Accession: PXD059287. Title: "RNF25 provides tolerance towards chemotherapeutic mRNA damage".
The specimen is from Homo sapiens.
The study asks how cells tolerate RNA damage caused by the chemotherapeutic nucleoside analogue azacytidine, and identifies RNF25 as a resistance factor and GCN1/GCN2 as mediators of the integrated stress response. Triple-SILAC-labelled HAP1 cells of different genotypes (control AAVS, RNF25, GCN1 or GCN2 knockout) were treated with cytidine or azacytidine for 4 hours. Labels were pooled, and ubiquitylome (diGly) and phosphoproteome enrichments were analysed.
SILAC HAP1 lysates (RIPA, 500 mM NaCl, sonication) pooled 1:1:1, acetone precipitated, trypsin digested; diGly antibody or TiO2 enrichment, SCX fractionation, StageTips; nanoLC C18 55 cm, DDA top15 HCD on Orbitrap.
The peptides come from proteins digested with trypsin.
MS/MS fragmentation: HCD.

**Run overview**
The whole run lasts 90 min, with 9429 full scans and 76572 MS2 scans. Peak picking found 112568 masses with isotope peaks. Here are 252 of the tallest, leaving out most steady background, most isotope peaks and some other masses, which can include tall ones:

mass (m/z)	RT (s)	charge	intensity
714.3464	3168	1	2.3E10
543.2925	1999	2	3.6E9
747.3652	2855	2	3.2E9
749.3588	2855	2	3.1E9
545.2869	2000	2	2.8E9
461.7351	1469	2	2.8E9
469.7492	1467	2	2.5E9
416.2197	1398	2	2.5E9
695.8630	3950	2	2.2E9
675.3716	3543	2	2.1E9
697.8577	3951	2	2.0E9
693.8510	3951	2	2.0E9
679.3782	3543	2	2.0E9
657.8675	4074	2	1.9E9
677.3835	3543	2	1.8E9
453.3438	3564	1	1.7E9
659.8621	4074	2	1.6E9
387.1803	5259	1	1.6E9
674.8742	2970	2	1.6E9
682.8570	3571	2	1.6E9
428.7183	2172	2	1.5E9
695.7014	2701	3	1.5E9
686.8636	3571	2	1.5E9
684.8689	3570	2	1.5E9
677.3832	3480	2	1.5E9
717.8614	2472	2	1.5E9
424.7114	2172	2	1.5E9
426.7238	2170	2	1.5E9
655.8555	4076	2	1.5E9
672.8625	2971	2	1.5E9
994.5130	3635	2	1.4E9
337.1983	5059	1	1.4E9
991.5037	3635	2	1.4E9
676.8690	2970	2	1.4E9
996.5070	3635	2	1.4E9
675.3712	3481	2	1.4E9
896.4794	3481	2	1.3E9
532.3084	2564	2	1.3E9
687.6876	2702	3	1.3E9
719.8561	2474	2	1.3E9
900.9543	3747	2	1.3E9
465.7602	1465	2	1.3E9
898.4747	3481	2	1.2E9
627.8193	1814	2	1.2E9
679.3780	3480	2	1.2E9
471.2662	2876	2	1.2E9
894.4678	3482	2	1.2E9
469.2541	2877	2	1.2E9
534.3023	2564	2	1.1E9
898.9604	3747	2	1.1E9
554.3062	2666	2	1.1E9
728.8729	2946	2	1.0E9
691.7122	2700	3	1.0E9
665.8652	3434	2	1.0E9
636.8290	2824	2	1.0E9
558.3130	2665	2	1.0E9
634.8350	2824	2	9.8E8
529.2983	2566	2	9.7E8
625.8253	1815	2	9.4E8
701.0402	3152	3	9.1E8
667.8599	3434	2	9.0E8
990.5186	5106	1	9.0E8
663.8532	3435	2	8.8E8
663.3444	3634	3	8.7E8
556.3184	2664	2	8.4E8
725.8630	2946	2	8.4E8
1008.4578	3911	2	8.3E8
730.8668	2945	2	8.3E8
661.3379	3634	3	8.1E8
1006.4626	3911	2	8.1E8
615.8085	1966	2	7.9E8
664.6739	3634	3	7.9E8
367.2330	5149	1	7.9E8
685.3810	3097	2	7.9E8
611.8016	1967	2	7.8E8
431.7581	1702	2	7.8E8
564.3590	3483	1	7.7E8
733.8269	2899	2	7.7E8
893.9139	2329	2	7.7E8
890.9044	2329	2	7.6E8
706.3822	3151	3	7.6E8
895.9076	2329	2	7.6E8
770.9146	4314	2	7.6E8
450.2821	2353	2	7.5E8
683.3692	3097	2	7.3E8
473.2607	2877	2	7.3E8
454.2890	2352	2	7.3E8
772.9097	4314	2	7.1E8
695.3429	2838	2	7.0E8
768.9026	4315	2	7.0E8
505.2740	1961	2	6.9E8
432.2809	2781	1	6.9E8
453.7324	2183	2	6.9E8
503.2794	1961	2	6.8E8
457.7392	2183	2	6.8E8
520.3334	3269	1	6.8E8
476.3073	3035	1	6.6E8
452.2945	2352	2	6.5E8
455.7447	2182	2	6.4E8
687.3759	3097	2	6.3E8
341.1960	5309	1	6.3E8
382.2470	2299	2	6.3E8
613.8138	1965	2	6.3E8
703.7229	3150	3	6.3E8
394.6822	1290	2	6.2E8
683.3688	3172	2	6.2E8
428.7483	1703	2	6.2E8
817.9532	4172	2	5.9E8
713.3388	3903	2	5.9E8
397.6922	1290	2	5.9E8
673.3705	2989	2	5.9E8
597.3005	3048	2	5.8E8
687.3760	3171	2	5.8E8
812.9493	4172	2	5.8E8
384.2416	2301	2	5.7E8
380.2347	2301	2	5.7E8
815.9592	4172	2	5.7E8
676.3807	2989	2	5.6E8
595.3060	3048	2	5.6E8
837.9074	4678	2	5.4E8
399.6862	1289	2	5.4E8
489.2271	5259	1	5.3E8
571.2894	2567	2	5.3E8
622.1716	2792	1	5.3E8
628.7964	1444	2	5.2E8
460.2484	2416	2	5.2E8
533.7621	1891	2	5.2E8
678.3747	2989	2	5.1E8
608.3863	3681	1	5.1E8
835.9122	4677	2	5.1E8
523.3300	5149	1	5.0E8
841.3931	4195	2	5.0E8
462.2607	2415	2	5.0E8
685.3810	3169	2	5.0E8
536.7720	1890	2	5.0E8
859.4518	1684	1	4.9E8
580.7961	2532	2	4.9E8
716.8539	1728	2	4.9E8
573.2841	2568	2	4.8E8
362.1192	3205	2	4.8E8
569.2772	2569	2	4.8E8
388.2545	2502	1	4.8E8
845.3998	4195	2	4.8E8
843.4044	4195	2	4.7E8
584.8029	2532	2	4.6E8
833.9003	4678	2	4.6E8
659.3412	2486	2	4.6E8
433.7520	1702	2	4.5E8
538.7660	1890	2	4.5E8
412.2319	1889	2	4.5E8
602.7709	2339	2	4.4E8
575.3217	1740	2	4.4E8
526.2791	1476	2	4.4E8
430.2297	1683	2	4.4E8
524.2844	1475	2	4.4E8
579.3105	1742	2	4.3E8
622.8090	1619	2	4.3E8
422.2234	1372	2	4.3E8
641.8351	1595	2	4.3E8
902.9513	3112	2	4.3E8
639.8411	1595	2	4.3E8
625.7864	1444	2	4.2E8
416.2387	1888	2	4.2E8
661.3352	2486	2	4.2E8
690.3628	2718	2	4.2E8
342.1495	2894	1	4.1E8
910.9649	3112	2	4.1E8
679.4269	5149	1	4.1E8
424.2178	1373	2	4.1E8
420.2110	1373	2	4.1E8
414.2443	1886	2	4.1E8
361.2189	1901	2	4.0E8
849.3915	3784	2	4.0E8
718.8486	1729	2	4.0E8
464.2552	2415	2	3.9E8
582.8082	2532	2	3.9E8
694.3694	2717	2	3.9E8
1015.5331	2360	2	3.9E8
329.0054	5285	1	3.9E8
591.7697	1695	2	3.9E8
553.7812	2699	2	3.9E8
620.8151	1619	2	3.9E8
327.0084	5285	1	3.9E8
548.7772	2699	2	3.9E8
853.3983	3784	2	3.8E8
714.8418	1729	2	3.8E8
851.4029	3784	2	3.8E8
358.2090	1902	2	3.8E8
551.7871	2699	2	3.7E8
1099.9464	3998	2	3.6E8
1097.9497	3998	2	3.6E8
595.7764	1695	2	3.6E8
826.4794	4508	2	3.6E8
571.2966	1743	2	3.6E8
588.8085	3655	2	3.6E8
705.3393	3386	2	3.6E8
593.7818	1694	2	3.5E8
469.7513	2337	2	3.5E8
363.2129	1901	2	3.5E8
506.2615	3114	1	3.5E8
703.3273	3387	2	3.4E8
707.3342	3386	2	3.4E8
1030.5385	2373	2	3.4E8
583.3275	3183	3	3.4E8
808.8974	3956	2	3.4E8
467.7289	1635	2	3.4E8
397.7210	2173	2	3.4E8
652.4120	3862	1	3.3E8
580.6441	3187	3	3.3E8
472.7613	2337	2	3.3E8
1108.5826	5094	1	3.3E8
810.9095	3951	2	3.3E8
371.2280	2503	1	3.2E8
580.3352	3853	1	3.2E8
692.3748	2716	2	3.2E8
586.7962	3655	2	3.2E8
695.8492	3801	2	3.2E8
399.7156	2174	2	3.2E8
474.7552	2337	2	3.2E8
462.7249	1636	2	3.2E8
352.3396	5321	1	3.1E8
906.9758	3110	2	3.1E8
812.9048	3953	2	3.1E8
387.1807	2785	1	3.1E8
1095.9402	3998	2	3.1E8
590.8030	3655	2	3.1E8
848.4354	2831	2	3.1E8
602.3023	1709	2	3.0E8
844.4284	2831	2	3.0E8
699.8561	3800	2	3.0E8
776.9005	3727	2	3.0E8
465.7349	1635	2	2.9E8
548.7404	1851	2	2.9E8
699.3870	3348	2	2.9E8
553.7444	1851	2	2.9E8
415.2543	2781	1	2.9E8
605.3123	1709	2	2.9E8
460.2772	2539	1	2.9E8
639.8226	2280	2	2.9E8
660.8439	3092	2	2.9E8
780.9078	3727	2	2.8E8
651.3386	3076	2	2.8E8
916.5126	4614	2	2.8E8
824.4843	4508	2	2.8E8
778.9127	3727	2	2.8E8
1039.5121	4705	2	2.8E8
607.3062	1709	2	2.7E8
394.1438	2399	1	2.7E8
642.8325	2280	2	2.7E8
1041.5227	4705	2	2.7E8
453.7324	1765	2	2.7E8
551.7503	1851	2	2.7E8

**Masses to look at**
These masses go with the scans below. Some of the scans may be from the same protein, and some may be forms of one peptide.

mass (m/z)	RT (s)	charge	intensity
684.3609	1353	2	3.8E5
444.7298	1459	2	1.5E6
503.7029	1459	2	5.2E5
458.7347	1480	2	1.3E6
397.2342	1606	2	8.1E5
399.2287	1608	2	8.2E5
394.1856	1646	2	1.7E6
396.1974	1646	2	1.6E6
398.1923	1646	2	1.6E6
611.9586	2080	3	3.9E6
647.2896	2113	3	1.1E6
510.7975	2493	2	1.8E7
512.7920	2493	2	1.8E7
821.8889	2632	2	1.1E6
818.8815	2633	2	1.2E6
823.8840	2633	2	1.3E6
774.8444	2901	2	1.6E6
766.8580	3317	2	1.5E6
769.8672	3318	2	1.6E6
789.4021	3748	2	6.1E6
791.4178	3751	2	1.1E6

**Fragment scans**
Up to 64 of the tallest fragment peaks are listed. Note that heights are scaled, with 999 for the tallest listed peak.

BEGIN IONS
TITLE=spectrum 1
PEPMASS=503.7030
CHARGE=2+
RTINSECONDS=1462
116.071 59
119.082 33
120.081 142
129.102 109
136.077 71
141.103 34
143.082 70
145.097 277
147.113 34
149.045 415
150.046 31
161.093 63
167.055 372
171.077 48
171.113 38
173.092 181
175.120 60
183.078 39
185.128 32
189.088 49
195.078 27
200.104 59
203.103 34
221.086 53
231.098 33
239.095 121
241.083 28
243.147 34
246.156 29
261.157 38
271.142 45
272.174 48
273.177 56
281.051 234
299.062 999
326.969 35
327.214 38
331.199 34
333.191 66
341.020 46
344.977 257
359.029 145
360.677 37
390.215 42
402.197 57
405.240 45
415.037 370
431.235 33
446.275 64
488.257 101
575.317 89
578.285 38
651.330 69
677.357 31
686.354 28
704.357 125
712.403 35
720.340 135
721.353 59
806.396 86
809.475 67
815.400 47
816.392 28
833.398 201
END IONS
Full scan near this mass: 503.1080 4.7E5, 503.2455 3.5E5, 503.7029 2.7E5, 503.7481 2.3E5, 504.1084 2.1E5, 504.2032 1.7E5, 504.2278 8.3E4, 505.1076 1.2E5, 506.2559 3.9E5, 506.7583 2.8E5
Identified fragments: no assignments
Possible sequences: no peptide assigned

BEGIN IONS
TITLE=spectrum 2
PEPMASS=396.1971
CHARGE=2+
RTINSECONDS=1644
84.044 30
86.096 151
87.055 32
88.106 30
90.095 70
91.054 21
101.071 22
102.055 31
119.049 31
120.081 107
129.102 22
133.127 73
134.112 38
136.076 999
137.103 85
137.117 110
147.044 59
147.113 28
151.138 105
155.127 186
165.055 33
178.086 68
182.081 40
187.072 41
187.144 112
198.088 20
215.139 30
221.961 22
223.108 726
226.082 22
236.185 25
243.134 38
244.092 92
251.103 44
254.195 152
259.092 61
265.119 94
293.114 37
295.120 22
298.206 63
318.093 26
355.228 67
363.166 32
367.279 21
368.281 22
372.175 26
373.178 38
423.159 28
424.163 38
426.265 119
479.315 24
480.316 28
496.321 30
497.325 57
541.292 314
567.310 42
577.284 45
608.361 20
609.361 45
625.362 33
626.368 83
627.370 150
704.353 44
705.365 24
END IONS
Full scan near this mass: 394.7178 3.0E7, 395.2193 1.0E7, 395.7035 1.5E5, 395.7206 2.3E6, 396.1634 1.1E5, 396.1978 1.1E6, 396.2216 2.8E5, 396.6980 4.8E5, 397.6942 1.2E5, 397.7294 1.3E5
Identified fragments: {"y(1)": 151.138, "y(2)": 298.206, "y(3)": 355.228, "y(4)": 426.265, "y(5)": 541.292, "y(6)": 704.353, "b(2)": 251.103, "y(1)-H2O": 133.127, "y(1)-NH3": 134.112, "a(2)": 223.108, "DA internal": 187.072, "DAG internal": 244.092, "imm(F)": 120.081, "imm(Y)": 136.076}
Possible sequences:
1. SYDAGFK(+4), 0.99
Protein: Pogo transposable element with KRAB domain (POGK, Q9P215)

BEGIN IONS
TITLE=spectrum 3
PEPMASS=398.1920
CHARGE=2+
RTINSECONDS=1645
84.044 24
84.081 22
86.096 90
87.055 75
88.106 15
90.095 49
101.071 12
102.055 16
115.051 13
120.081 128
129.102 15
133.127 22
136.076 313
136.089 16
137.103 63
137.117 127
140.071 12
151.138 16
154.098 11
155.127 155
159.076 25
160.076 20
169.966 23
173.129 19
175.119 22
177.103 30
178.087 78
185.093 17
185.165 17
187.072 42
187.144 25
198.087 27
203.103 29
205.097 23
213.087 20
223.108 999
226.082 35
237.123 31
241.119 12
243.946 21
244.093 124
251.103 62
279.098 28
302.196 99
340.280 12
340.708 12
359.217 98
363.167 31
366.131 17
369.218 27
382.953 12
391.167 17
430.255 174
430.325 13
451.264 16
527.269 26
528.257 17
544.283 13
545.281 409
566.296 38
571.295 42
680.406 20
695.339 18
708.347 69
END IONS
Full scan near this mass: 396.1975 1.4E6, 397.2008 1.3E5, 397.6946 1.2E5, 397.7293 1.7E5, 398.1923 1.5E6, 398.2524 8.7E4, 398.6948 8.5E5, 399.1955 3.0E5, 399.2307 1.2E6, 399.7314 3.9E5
Compared with scan 2, this peptide measures about 3.99 Da heavier. Shared peaks include that scan's b(2). Moved by the same mass: that scan's y(1) to 155.127, y(2) to 302.196, y(3) to 359.217, y(4) to 430.255, y(5) to 545.281.
Identified fragments: {"y(1)": 155.127, "y(2)": 302.196, "y(3)": 359.217, "y(4)": 430.255, "y(5)": 545.281, "y(6)": 708.347, "b(2)": 251.103, "b(3)": 366.131, "y(1)-H2O": 137.117, "y(5)-H2O": 527.269, "y(5)-NH3": 528.257, "a(2)": 223.108, "DA-CO internal": 159.076, "GF-CO internal": 177.103, "DA internal": 187.072, "GF internal": 205.097, "DAG internal": 244.093, "YD internal": 279.098, "imm(F)": 120.081, "imm(Y)": 136.076}
Possible sequences:
1. SYDAGFK(+8), 0.99
Protein: Pogo transposable element with KRAB domain (POGK, Q9P215)

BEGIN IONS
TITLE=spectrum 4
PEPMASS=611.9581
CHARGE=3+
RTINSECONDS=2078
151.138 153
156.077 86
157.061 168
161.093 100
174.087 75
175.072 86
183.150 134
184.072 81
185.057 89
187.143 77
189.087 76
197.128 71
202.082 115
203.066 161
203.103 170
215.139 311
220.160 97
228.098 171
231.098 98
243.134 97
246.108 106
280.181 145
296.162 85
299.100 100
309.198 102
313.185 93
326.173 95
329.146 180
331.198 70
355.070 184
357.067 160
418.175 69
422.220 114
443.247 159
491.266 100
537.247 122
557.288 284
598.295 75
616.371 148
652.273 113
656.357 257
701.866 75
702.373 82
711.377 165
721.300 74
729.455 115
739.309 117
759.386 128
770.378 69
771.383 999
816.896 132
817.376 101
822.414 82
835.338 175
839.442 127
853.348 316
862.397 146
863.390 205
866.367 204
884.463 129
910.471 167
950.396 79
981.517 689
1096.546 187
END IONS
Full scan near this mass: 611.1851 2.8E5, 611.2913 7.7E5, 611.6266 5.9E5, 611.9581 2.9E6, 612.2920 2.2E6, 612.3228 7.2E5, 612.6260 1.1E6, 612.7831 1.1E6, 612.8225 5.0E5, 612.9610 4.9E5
Identified fragments: {"y(1)": 151.138, "y(2)": 280.181, "y(3)": 443.247, "y(4)": 557.288, "y(5)": 656.357, "y(6)": 771.383, "y(7)": 884.463, "y(8)": 981.517, "y(8) 2+": 491.266, "y(9)": 1096.546, "y(12) 2+": 701.866, "y(13) 2+": 759.386, "y(14) 2+": 816.896, "b(3)": 202.082, "b(9)": 853.348, "b(10)": 950.396, "b(3)-H2O": 184.072, "b(4)-H2O": 299.100, "b(8)-NH3": 721.300, "b(9)-H2O": 835.338, "b(9)-H2O 2+": 418.175, "a(3)": 174.087, "SS-H2O internal": 157.061, "SS internal": 175.072, "SD-H2O internal": 185.057, "SD internal": 203.066, "SK(+4) internal": 220.160, "DPI internal": 326.173, "DVN internal": 329.146, "DSSK(+4) internal": 422.220, "y(12) 2+ 13C": 702.373}
Possible sequences:
1. GGSDDSSK(+4)DPIDVNYEK(+4), 0.99
Protein: Poly [ADP-ribose] polymerase 1 (PARP1, P09874)

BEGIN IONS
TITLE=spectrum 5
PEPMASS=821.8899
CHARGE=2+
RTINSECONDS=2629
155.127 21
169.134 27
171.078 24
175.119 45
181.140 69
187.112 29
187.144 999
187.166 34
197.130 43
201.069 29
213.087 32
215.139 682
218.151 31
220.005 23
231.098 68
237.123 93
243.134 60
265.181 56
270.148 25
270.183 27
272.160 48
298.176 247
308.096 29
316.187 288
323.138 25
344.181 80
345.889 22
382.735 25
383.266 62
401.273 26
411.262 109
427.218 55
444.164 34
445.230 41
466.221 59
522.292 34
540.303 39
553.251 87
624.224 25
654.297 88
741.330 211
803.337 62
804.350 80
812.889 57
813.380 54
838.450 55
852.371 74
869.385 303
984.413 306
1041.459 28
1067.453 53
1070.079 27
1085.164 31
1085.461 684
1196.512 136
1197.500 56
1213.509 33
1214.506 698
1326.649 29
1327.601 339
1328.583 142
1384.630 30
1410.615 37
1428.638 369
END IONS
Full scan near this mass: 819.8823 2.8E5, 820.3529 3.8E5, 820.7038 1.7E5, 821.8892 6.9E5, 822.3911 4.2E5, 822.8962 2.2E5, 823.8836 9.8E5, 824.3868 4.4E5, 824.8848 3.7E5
Identified fragments: {"y(1)": 181.140, "y(3)": 466.221, "y(4)": 553.251, "y(5)": 654.297, "y(6)": 741.330, "y(7)": 869.385, "y(8)": 984.413, "y(9)": 1085.461, "y(10)": 1214.506, "y(11)": 1327.601, "y(12)": 1428.638, "b(2)": 215.139, "b(3)": 316.187, "y(9)-H2O": 1067.453, "b(2)-H2O": 197.130, "b(3)-H2O": 298.176, "b(4)-H2O": 411.262, "b(5)-H2O": 540.303, "a(2)": 187.144, "prec-H2O 2+": 812.889, "prec-NH3 2+": 813.380, "ET-H2O internal": 213.087, "ET internal": 231.098, "LE internal": 243.134, "TLE internal": 344.181, "TLET internal": 445.230}
Possible sequences:
1. TLTLETDQSTSGC[+125.0477]R[+6.0201], 0.90
Protein: Tigger transposable element-derived protein 2 (TIGD2, Q4W5G0)

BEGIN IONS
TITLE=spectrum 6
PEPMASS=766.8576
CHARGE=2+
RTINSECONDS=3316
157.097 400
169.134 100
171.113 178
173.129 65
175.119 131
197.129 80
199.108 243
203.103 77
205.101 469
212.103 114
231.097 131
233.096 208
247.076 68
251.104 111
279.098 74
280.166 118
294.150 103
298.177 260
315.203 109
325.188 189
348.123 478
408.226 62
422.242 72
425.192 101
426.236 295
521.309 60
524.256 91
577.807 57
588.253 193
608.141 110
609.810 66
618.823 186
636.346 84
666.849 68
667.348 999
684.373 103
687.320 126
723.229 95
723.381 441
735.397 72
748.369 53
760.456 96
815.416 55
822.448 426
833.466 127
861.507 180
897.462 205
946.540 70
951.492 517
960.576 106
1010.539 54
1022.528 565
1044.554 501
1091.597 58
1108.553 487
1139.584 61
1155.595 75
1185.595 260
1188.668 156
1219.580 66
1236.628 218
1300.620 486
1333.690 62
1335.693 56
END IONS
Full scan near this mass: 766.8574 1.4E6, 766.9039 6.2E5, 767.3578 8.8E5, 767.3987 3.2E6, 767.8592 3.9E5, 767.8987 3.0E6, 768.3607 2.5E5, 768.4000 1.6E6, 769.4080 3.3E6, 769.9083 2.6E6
Identified fragments: {"y(1)": 175.119, "y(5)": 636.346, "y(6)": 723.381, "y(7)": 822.448, "y(8)": 951.492, "y(9)": 1022.528, "y(10)": 1185.595, "y(11)": 1300.620, "b(2)": 233.096, "b(3)": 348.123, "a(2)": 205.101}
Possible sequences:
1. TMDYAEVSNTFVR, 0.99
Protein: DNA-directed RNA polymerase III subunit RPC3 (POLR3C, Q9BUI4)
Likely interfering peptide: TPVQPNPIVYMM(ox)K, 2+, precursor 767.40. Ions: b(2) 199.108, y(2) 294.150, b(3) 298.177, y(3) 425.192, b(4) 426.236, y(4) 588.253, y(5) 687.320, y(7) 897.462, b(9) 946.540, y(9) 1108.553

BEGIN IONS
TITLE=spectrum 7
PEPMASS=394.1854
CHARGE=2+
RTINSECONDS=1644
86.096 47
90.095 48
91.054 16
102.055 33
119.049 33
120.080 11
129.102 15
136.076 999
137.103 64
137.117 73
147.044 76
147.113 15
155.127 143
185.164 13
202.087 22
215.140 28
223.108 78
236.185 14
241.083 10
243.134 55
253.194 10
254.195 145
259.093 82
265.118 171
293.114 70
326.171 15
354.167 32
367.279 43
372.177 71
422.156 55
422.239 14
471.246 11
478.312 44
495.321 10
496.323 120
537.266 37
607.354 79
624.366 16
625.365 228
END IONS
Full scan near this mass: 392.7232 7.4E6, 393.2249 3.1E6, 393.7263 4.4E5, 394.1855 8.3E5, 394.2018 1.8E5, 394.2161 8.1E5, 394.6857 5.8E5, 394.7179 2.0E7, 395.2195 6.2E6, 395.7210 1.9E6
Against scan 2, this peptide measures about 4.02 Da lighter. Moved by the same mass: that scan's y(1) to 147.113, y(4) to 422.239, y(5) to 537.266.
Identified fragments: {"y(1)": 147.113, "y(4)": 422.239, "y(5)": 537.266, "y(1)-H2O": 129.102, "a(2)": 223.108, "imm(F)": 120.080, "imm(Y)": 136.076}
Possible sequences:
1. SYDAGFK, 0.90
Protein: Pogo transposable element with KRAB domain (POGK, Q9P215)

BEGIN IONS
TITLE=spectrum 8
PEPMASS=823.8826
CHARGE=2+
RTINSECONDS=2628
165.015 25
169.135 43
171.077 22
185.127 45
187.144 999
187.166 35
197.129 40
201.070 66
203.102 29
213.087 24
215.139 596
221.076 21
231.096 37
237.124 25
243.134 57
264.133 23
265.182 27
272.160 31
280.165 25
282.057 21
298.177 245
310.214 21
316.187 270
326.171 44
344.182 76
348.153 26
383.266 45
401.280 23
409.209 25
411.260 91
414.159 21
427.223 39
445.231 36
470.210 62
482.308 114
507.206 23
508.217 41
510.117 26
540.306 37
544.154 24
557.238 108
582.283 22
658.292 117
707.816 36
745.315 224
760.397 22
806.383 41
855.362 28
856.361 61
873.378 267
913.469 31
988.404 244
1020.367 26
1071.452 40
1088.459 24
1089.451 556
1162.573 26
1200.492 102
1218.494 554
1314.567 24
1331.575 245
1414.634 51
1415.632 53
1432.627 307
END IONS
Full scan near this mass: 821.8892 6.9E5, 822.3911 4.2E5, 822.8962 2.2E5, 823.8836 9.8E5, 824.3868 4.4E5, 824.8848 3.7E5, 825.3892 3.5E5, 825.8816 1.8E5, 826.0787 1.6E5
Relative to scan 5, this peptide measures about 3.99 Da heavier. Recurring here: that scan's b(2) and b(3). Moved by the same mass: scan 5's y(1) to 185.127, y(3) to 470.210, y(4) to 557.238, y(5) to 658.292, y(6) to 745.315.
Identified fragments: {"y(1)": 185.127, "y(3)": 470.210, "y(4)": 557.238, "y(5)": 658.292, "y(6)": 745.315, "y(7)": 873.378, "y(8)": 988.404, "y(9)": 1089.451, "y(10)": 1218.494, "y(11)": 1331.575, "y(12)": 1432.627, "b(2)": 215.139, "b(3)": 316.187, "y(7)-H2O": 855.362, "y(10)-H2O": 1200.492, "y(12)-H2O 2+": 707.816, "b(2)-H2O": 197.129, "b(3)-H2O": 298.177, "b(4)-H2O": 411.260, "b(5)-H2O": 540.306, "a(2)": 187.144, "ET-CO internal": 203.102, "ET-H2O internal": 213.087, "ET internal": 231.096, "LE internal": 243.134, "TLE-H2O internal": 326.171, "TLE internal": 344.182, "TLET internal": 445.231}
Possible sequences:
1. TLTLETDQSTSGC[+125.0477]R[+10.0083], 0.90
Protein: Tigger transposable element-derived protein 2 (TIGD2, Q4W5G0)

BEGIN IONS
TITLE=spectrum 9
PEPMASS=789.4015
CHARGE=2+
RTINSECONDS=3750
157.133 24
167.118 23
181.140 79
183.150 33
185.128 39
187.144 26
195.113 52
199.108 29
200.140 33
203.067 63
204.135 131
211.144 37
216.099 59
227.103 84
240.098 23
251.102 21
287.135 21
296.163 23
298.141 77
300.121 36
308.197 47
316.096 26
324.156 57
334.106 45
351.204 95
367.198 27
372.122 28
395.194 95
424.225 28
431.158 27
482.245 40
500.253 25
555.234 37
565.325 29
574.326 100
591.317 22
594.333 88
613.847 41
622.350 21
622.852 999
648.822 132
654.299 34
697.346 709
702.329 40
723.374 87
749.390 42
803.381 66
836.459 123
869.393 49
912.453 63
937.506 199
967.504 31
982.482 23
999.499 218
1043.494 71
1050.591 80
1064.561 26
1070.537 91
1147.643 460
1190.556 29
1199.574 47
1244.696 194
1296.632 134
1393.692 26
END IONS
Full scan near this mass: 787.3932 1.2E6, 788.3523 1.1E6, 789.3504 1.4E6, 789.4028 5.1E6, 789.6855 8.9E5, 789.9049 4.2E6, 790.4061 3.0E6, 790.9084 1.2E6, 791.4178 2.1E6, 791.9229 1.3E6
Identified fragments: {"y(2)": 204.135, "y(3)": 351.204, "y(4)": 482.245, "y(6)": 702.329, "y(7)": 803.381, "y(9)": 999.499, "y(9) 2+": 500.253, "y(10)": 1070.537, "y(11)": 1199.574, "y(12)": 1296.632, "y(12) 2+": 648.822, "y(13)": 1393.692, "y(13) 2+": 697.346, "b(2)": 185.128, "y(9)-NH3": 982.482, "b(2)-H2O": 167.118, "a(2)": 157.133, "PEA internal": 298.141, "PPE internal": 324.156, "APPE internal": 395.194, "PPEAPV internal": 591.317}
Possible sequences:
1. IAPPEAPVTGYMFGK, 0.99
Protein: Poly [ADP-ribose] polymerase 1 (PARP1, P09874)

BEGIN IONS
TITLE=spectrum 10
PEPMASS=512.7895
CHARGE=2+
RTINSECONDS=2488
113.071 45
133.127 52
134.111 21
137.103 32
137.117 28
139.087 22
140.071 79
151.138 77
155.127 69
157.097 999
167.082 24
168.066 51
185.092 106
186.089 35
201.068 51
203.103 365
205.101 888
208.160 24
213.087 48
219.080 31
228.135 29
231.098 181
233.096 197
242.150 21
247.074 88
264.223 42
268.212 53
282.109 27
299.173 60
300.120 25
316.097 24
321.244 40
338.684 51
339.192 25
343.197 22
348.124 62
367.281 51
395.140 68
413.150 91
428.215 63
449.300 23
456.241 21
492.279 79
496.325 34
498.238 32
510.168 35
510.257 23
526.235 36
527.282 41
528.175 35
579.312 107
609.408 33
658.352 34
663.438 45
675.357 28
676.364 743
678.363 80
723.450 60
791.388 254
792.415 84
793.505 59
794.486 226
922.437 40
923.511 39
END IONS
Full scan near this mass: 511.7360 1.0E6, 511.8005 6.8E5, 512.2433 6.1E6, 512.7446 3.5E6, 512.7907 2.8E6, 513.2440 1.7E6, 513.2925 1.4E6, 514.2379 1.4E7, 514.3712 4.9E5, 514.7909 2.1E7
Identified fragments: {"y(1)": 155.127, "y(2)": 268.212, "y(3)": 367.281, "y(4)": 496.325, "y(5)": 609.408, "y(6)": 723.450, "y(7)": 794.486, "b(2)": 231.098, "y(1)-H2O": 137.117, "b(2)-H2O": 213.087, "a(2)": 203.103}
Possible sequences:
1. TEANLEVLK(+8), 0.98
Protein: Deoxyribonuclease TATDN1 (TATDN1, Q6P1N9)

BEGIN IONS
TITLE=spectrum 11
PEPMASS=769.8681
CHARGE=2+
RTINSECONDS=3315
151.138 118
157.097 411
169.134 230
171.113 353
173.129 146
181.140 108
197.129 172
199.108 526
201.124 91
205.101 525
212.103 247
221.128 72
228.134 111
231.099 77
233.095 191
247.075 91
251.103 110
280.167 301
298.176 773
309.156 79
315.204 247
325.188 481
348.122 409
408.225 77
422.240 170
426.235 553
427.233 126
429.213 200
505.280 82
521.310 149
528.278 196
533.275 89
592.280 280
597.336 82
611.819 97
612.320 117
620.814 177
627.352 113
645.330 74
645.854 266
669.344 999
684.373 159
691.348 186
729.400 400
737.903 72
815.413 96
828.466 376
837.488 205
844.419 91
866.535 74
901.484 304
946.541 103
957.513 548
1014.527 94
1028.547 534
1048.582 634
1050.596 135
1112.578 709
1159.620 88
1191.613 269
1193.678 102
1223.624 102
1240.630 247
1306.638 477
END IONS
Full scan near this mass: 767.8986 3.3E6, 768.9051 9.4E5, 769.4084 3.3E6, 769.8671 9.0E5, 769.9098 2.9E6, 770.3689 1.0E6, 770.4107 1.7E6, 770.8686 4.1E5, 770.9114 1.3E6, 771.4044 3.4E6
Against scan 6, the neutral mass is about 6.02 Da heavier. The peaks in common include scan 6's b(2) and b(3). Moved by the same mass: scan 6's y(1) to 181.140, y(6) to 729.400, y(7) to 828.466, y(8) to 957.513, y(9) to 1028.547.
Identified fragments: {"y(1)": 181.140, "y(6)": 729.400, "y(7)": 828.466, "y(8)": 957.513, "y(9)": 1028.547, "y(10)": 1191.613, "y(11)": 1306.638, "b(2)": 233.095, "b(3)": 348.122, "a(2)": 205.101}
Possible sequences:
1. TMDYAEVSNTFVR(+6), 0.99
Protein: DNA-directed RNA polymerase III subunit RPC3 (POLR3C, Q9BUI4)

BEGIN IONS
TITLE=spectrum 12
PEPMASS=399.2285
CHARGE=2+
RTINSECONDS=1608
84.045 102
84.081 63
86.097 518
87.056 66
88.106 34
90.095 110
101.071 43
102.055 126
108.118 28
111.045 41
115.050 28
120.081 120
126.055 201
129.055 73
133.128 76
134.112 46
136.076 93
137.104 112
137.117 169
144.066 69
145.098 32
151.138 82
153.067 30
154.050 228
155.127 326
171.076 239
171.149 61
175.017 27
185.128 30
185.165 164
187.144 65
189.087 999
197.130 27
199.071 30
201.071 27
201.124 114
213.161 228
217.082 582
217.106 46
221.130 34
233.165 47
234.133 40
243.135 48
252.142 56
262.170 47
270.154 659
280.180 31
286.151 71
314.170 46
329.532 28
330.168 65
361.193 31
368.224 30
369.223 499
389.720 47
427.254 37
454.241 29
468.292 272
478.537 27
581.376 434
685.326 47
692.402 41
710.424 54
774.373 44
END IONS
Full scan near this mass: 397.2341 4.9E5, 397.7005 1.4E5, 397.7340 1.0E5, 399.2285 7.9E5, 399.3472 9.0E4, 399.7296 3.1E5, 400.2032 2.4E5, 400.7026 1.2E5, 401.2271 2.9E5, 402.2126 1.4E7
Identified fragments: {"y(1)": 155.127, "y(2)": 270.154, "y(3)": 369.223, "y(4)": 468.292, "y(5)": 581.376, "y(6)": 710.424, "b(2)": 217.082, "b(3)": 330.168, "y(1)-H2O": 137.117, "y(2)-H2O": 252.142, "y(6)-H2O": 692.402, "b(2)-H2O": 199.071, "a(2)": 189.087, "LV-CO internal": 185.165, "LV internal": 213.161, "EL internal": 243.135, "VVD internal": 314.170, "LVVD internal": 427.254, "imm(E-H2O)": 84.045, "imm(L/I)": 86.097, "imm(E)": 102.055}
Possible sequences:
1. SELVVDK(+8), 0.99
Protein: Centrin-3 (CETN3, O15182)

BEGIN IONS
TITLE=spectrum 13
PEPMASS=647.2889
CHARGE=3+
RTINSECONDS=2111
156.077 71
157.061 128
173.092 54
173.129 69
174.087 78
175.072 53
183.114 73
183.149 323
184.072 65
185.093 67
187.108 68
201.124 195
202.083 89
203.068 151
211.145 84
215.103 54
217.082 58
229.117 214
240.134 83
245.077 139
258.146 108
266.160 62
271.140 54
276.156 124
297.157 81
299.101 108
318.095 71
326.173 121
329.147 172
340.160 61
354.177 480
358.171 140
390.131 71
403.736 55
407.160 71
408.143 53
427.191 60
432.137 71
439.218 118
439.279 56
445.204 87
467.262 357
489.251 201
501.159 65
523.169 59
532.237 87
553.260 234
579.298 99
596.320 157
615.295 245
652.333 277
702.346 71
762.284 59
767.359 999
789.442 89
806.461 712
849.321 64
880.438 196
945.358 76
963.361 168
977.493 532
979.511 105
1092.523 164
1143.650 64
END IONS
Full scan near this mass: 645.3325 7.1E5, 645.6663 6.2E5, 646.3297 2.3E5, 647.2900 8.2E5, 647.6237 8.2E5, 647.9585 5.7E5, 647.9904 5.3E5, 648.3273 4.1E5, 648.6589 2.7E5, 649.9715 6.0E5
Identified fragments: {"y(2)": 276.156, "y(3)": 439.218, "y(4)": 553.260, "y(5)": 652.333, "y(6)": 767.359, "y(7)": 880.438, "y(8)": 977.493, "y(8) 2+": 489.251, "y(9)": 1092.523, "b(3)": 202.083, "b(5)": 432.137, "b(9)": 963.361, "y(2)-H2O": 258.146, "y(11)-H2O 2+": 702.346, "b(3)-H2O": 184.072, "b(4)-H2O": 299.101, "b(6)-H2O": 501.159, "b(9)-H2O": 945.358, "a(3)": 174.087, "SDD internal": 318.095, "DPI internal": 326.173, "DVN internal": 329.147, "SK(gg)D-H2O internal": 427.191, "SK(gg)D internal": 445.204, "DSSK(gg) internal": 532.237}
Possible sequences:
1. GGSDDSSK(gg)DPIDVNYEK, 0.99
Protein: Poly [ADP-ribose] polymerase 1 (PARP1, P09874)

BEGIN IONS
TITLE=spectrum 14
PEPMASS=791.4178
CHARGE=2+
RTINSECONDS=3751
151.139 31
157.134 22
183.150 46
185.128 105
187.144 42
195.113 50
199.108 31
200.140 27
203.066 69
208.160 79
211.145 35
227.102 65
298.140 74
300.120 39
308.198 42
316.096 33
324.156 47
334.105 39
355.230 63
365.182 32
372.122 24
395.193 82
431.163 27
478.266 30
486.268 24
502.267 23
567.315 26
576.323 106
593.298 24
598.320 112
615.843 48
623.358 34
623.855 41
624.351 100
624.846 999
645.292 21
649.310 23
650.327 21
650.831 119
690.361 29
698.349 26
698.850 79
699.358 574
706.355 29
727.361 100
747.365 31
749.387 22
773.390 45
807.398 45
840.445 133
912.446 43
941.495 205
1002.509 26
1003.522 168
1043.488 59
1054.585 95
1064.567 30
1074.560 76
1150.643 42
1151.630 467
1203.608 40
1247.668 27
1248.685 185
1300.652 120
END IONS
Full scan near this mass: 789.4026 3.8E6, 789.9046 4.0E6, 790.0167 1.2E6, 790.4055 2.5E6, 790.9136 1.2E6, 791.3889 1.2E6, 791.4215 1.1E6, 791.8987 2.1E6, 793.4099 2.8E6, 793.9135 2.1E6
Compared with scan 9, the neutral mass is about 4.03 Da heavier. Shared peaks include that scan's b(2). Shifted by that mass: scan 9's y(3) to 355.230, y(4) to 486.268, y(6) to 706.355, y(7) to 807.398, y(9) to 1003.522.
Identified fragments: {"y(1)": 151.139, "y(2)": 208.160, "y(3)": 355.230, "y(4)": 486.268, "y(6)": 706.355, "y(7)": 807.398, "y(9)": 1003.522, "y(9) 2+": 502.267, "y(10)": 1074.560, "y(11)": 1203.608, "y(12)": 1300.652, "y(12) 2+": 650.831, "y(13) 2+": 699.358, "b(2)": 185.128, "y(7)-H2O 2+": 395.193, "y(11)-H2O 2+": 593.298, "y(13)-H2O 2+": 690.361, "a(2)": 157.134, "PEA internal": 298.140, "PPE internal": 324.156}
Possible sequences:
1. IAPPEAPVTGYMFGK(+4), 0.99
Protein: Poly [ADP-ribose] polymerase 1 (PARP1, P09874)

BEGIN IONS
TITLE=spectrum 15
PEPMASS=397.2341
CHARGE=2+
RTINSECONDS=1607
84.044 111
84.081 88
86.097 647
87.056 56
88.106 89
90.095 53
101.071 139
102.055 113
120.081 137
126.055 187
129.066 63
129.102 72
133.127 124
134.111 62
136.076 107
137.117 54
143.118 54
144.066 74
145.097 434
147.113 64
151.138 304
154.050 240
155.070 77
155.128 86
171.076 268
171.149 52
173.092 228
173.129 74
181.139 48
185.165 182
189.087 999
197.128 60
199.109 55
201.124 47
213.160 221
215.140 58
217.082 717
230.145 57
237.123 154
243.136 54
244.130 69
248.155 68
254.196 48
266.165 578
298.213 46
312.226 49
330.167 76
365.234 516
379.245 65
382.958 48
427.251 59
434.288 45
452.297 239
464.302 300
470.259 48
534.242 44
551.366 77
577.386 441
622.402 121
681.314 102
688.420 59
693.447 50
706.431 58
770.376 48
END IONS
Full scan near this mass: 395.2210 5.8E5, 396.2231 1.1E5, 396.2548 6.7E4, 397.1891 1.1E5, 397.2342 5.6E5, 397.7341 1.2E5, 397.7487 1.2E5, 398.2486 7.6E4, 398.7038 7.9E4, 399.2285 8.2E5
Against scan 12, this peptide measures about 3.99 Da lighter. Recurring here: scan 12's b(2) and b(3). Moved by the same mass: scan 12's y(1) to 151.138, y(2) to 266.165, y(3) to 365.234, y(4) to 464.302, y(5) to 577.386.
Identified fragments: {"y(1)": 151.138, "y(2)": 266.165, "y(3)": 365.234, "y(4)": 464.302, "y(5)": 577.386, "y(6)": 706.431, "b(2)": 217.082, "b(3)": 330.167, "y(1)-H2O": 133.127, "y(1)-NH3": 134.111, "y(2)-H2O": 248.155, "y(6)-H2O": 688.420, "a(2)": 189.087, "LV-CO internal": 185.165, "LV internal": 213.160, "EL-CO internal": 215.140, "EL internal": 243.136, "LVV internal": 312.226, "imm(E-H2O)": 84.044, "imm(L/I)": 86.097, "imm(E)": 102.055}
Possible sequences:
1. SELVVDK(+4), 0.99
Protein: Centrin-3 (CETN3, O15182)

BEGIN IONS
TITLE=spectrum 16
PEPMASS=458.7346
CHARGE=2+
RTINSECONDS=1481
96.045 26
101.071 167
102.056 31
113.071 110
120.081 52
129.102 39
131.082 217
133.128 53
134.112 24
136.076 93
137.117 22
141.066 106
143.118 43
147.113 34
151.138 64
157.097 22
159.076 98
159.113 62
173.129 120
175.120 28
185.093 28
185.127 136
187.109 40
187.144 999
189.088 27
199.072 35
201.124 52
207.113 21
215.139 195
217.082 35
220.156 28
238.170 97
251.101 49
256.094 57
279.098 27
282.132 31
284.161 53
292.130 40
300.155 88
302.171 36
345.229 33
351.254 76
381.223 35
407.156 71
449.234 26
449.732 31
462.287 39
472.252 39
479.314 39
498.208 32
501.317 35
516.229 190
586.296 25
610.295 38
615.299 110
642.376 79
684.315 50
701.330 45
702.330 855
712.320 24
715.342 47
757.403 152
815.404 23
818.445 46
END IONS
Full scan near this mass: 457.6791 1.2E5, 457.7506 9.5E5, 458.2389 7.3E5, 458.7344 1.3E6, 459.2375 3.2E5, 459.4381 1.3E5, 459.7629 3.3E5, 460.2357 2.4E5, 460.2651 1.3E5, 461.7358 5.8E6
Identified fragments: {"y(1)": 185.127, "y(2)": 300.155, "y(4)": 516.229, "y(5)": 615.299, "y(6)": 702.330, "b(2)": 215.139, "b(3)": 302.171, "y(6)-H2O": 684.315, "b(3)-H2O": 284.161, "a(2)": 187.144, "prec-H2O 2+": 449.732, "SV-CO internal": 159.113, "LS-CO internal": 173.129, "SV internal": 187.109, "SE-CO internal": 189.088, "SE-H2O internal": 199.072, "LS internal": 201.124, "SE internal": 217.082, "imm(E)": 102.056}
Possible sequences:
1. TLSVSEDR(+10), 0.99
Protein: F-box/WD repeat-containing protein 2 (FBXW2, Q9UKT8)

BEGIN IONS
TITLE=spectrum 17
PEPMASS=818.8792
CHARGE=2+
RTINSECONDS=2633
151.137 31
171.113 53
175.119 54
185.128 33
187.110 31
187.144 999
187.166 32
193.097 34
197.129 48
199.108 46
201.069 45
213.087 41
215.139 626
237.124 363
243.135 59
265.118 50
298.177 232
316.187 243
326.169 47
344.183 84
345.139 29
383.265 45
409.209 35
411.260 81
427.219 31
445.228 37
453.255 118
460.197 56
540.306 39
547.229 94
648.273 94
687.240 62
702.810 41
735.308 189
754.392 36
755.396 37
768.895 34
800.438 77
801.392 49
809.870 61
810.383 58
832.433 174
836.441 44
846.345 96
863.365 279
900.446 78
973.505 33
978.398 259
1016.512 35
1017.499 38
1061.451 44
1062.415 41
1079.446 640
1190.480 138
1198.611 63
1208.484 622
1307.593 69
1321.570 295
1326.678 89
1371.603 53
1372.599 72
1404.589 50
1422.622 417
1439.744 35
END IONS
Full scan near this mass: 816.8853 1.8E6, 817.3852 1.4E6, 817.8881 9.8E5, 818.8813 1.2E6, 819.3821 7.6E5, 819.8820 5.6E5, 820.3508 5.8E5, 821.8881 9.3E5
Relative to scan 5, the neutral mass is about 6.02 Da lighter. Recurring here: scan 5's b(2) and b(3). Shifted by that mass: that scan's y(1) to 175.119, y(3) to 460.197, y(4) to 547.229, y(5) to 648.273, y(6) to 735.308.
Identified fragments: {"y(1)": 175.119, "y(3)": 460.197, "y(4)": 547.229, "y(5)": 648.273, "y(6)": 735.308, "y(7)": 863.365, "y(8)": 978.398, "y(9)": 1079.446, "y(10)": 1208.484, "y(11)": 1321.570, "y(12)": 1422.622, "b(2)": 215.139, "b(3)": 316.187, "y(7)-NH3": 846.345, "y(9)-NH3": 1062.415, "y(10)-H2O": 1190.480, "y(12)-H2O": 1404.589, "y(12)-H2O 2+": 702.810, "b(2)-H2O": 197.129, "b(3)-H2O": 298.177, "b(4)-H2O": 411.260, "b(5)-H2O": 540.306, "a(2)": 187.144, "prec-H2O 2+": 809.870, "LE internal": 243.135, "TLE-H2O internal": 326.169, "TLE internal": 344.183, "TDQ internal": 345.139, "TLET internal": 445.228}
Possible sequences:
1. TLTLETDQSTSGC[+125.0477]R, 0.90
Protein: Tigger transposable element-derived protein 2 (TIGD2, Q4W5G0)

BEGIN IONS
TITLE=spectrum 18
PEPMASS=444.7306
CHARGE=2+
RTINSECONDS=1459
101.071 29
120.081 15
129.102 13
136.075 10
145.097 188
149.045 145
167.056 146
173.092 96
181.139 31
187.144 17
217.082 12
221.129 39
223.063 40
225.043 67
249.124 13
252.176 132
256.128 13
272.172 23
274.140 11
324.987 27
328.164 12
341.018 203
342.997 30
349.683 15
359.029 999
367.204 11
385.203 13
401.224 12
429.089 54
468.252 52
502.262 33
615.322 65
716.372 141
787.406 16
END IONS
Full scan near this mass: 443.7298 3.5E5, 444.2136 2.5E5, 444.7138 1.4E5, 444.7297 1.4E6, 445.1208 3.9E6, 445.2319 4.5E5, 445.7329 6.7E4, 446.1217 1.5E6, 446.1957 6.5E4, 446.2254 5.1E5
Identified fragments: {"y(1)": 181.139, "y(2)": 252.176, "y(3)": 367.204, "y(4)": 468.252, "y(5)": 615.322, "y(6)": 716.372, "y(7)": 787.406, "b(2)": 173.092, "b(3)": 274.140, "y(6)-H2O 2+": 349.683, "y(7)-H2O 2+": 385.203, "b(3)-H2O": 256.128, "a(2)": 145.097, "imm(F)": 120.081}
Possible sequences:
1. TATFTDAR(+6), 0.99
Protein: ATP-binding cassette sub-family C member 4 (ABCC4, O15439)

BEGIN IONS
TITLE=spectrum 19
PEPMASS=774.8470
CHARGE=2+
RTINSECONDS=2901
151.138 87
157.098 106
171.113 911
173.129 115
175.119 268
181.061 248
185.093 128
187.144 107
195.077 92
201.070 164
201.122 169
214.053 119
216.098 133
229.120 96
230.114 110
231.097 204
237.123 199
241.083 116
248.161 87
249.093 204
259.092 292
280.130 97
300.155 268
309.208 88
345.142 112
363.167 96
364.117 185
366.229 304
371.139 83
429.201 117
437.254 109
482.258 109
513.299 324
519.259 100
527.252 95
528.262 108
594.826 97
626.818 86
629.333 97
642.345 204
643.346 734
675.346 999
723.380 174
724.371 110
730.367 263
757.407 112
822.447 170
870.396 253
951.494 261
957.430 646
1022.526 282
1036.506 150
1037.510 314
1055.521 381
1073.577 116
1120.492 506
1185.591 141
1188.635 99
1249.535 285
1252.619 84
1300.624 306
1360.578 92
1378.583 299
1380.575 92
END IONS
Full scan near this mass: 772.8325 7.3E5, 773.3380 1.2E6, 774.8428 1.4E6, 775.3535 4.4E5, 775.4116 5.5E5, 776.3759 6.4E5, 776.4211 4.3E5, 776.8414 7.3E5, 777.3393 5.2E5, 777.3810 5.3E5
Compared with scan 6, the neutral mass is about 15.98 Da heavier. Recurring here: that scan's y(1), y(6), y(7), y(8), y(9), y(10) and y(11).
Identified fragments: {"y(1)": 175.119, "y(6)": 723.380, "y(7)": 822.447, "y(8)": 951.494, "y(9)": 1022.526, "y(10)": 1185.591, "y(11)": 1300.624, "b(2)": 249.093, "b(3)": 364.117, "b(2)-CH4SO": 185.093}
Possible sequences:
1. TM(ox)DYAEVSNTFVR, 0.90
Protein: DNA-directed RNA polymerase III subunit RPC3 (POLR3C, Q9BUI4)

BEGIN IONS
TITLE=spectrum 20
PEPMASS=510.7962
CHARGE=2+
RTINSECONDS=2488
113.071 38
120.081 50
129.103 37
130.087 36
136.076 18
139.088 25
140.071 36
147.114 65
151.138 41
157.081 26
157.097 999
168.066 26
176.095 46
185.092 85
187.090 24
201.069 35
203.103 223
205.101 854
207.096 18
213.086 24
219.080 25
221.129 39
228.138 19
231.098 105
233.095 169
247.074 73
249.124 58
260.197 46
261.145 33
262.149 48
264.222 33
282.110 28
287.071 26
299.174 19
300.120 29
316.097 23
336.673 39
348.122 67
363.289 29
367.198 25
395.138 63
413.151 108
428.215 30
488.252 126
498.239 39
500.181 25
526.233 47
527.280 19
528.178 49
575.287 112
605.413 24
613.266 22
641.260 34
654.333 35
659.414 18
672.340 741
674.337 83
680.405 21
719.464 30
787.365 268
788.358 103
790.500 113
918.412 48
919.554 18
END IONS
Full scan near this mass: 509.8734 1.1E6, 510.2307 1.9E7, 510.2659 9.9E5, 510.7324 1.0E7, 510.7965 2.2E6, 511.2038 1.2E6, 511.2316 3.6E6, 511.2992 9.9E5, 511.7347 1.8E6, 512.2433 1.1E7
Compared with scan 10, this peptide measures about 3.99 Da lighter. The peaks in common include scan 10's b(2). Moved by the same mass: scan 10's y(1) to 151.138, y(2) to 264.222, y(3) to 363.289, y(5) to 605.413, y(6) to 719.464.
Identified fragments: {"y(1)": 151.138, "y(2)": 264.222, "y(3)": 363.289, "y(5)": 605.413, "y(6)": 719.464, "y(7)": 790.500, "y(8)": 919.554, "b(2)": 231.098, "b(2)-H2O": 213.086, "a(2)": 203.103}
Possible sequences:
1. TEANLEVLK(+4), 0.85
2. another sequence or form, 0.15
Protein: Deoxyribonuclease TATDN1 (TATDN1, Q6P1N9)

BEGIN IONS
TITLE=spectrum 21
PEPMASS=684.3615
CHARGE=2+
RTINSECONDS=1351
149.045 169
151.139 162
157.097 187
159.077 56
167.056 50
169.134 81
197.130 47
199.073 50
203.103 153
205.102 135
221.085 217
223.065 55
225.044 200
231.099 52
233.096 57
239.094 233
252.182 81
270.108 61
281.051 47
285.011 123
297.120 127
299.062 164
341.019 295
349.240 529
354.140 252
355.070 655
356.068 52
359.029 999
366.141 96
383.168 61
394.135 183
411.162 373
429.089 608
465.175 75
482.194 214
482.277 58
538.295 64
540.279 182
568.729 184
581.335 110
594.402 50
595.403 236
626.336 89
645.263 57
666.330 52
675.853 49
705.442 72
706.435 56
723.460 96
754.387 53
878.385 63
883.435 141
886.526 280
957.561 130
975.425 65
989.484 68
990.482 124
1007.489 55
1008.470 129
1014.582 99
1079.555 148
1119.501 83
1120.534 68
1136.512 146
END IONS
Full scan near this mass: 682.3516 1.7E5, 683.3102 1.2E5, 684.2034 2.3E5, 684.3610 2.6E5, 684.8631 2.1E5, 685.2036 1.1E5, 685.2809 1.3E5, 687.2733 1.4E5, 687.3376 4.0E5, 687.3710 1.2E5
Identified fragments: no assignments
Possible sequences: unidentified

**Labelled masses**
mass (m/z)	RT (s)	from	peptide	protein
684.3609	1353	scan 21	not assigned	-
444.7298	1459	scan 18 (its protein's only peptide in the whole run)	TATFTDAR(+6)	ABCC4 (rests on one peptide)
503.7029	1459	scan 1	not assigned	-
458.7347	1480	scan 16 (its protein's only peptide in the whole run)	TLSVSEDR(+10)	FBXW2 (rests on one peptide)
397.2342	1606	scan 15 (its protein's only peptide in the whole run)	SELVVDK(+4)	CETN3 (rests on one peptide)
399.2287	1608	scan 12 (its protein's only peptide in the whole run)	SELVVDK(+8)	CETN3 (rests on one peptide)
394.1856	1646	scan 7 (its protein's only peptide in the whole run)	SYDAGFK	POGK (rests on one peptide)
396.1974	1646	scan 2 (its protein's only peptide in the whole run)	SYDAGFK(+4)	POGK (rests on one peptide)
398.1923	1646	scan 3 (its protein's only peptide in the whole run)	SYDAGFK(+8)	POGK (rests on one peptide)
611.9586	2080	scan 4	GGSDDSSK(+4)DPIDVNYEK(+4)	PARP1
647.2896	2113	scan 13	GGSDDSSK(gg)DPIDVNYEK	PARP1
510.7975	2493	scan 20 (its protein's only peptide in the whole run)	TEANLEVLK(+4)	TATDN1 (rests on one peptide)
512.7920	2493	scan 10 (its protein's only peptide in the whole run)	TEANLEVLK(+8)	TATDN1 (rests on one peptide)
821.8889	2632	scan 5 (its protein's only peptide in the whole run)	TLTLETDQSTSGC[+125.0477]R[+6.0201]	TIGD2 (rests on one peptide)
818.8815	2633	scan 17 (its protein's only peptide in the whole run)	TLTLETDQSTSGC[+125.0477]R	TIGD2 (rests on one peptide)
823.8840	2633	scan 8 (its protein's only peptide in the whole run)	TLTLETDQSTSGC[+125.0477]R[+10.0083]	TIGD2 (rests on one peptide)
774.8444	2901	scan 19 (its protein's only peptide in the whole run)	TM(ox)DYAEVSNTFVR	POLR3C (rests on one peptide)
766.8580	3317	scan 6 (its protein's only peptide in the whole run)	TMDYAEVSNTFVR	POLR3C (rests on one peptide)
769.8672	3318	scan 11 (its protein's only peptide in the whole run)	TMDYAEVSNTFVR(+6)	POLR3C (rests on one peptide)
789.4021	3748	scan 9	IAPPEAPVTGYMFGK	PARP1
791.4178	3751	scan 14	IAPPEAPVTGYMFGK(+4)	PARP1

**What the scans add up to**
- Scans 4, 9, 13 and 14: 2 peptides of Poly [ADP-ribose] polymerase 1 (PARP1, P09874). These scans cover residues 780-796 and 879-893 of its 1014 residues.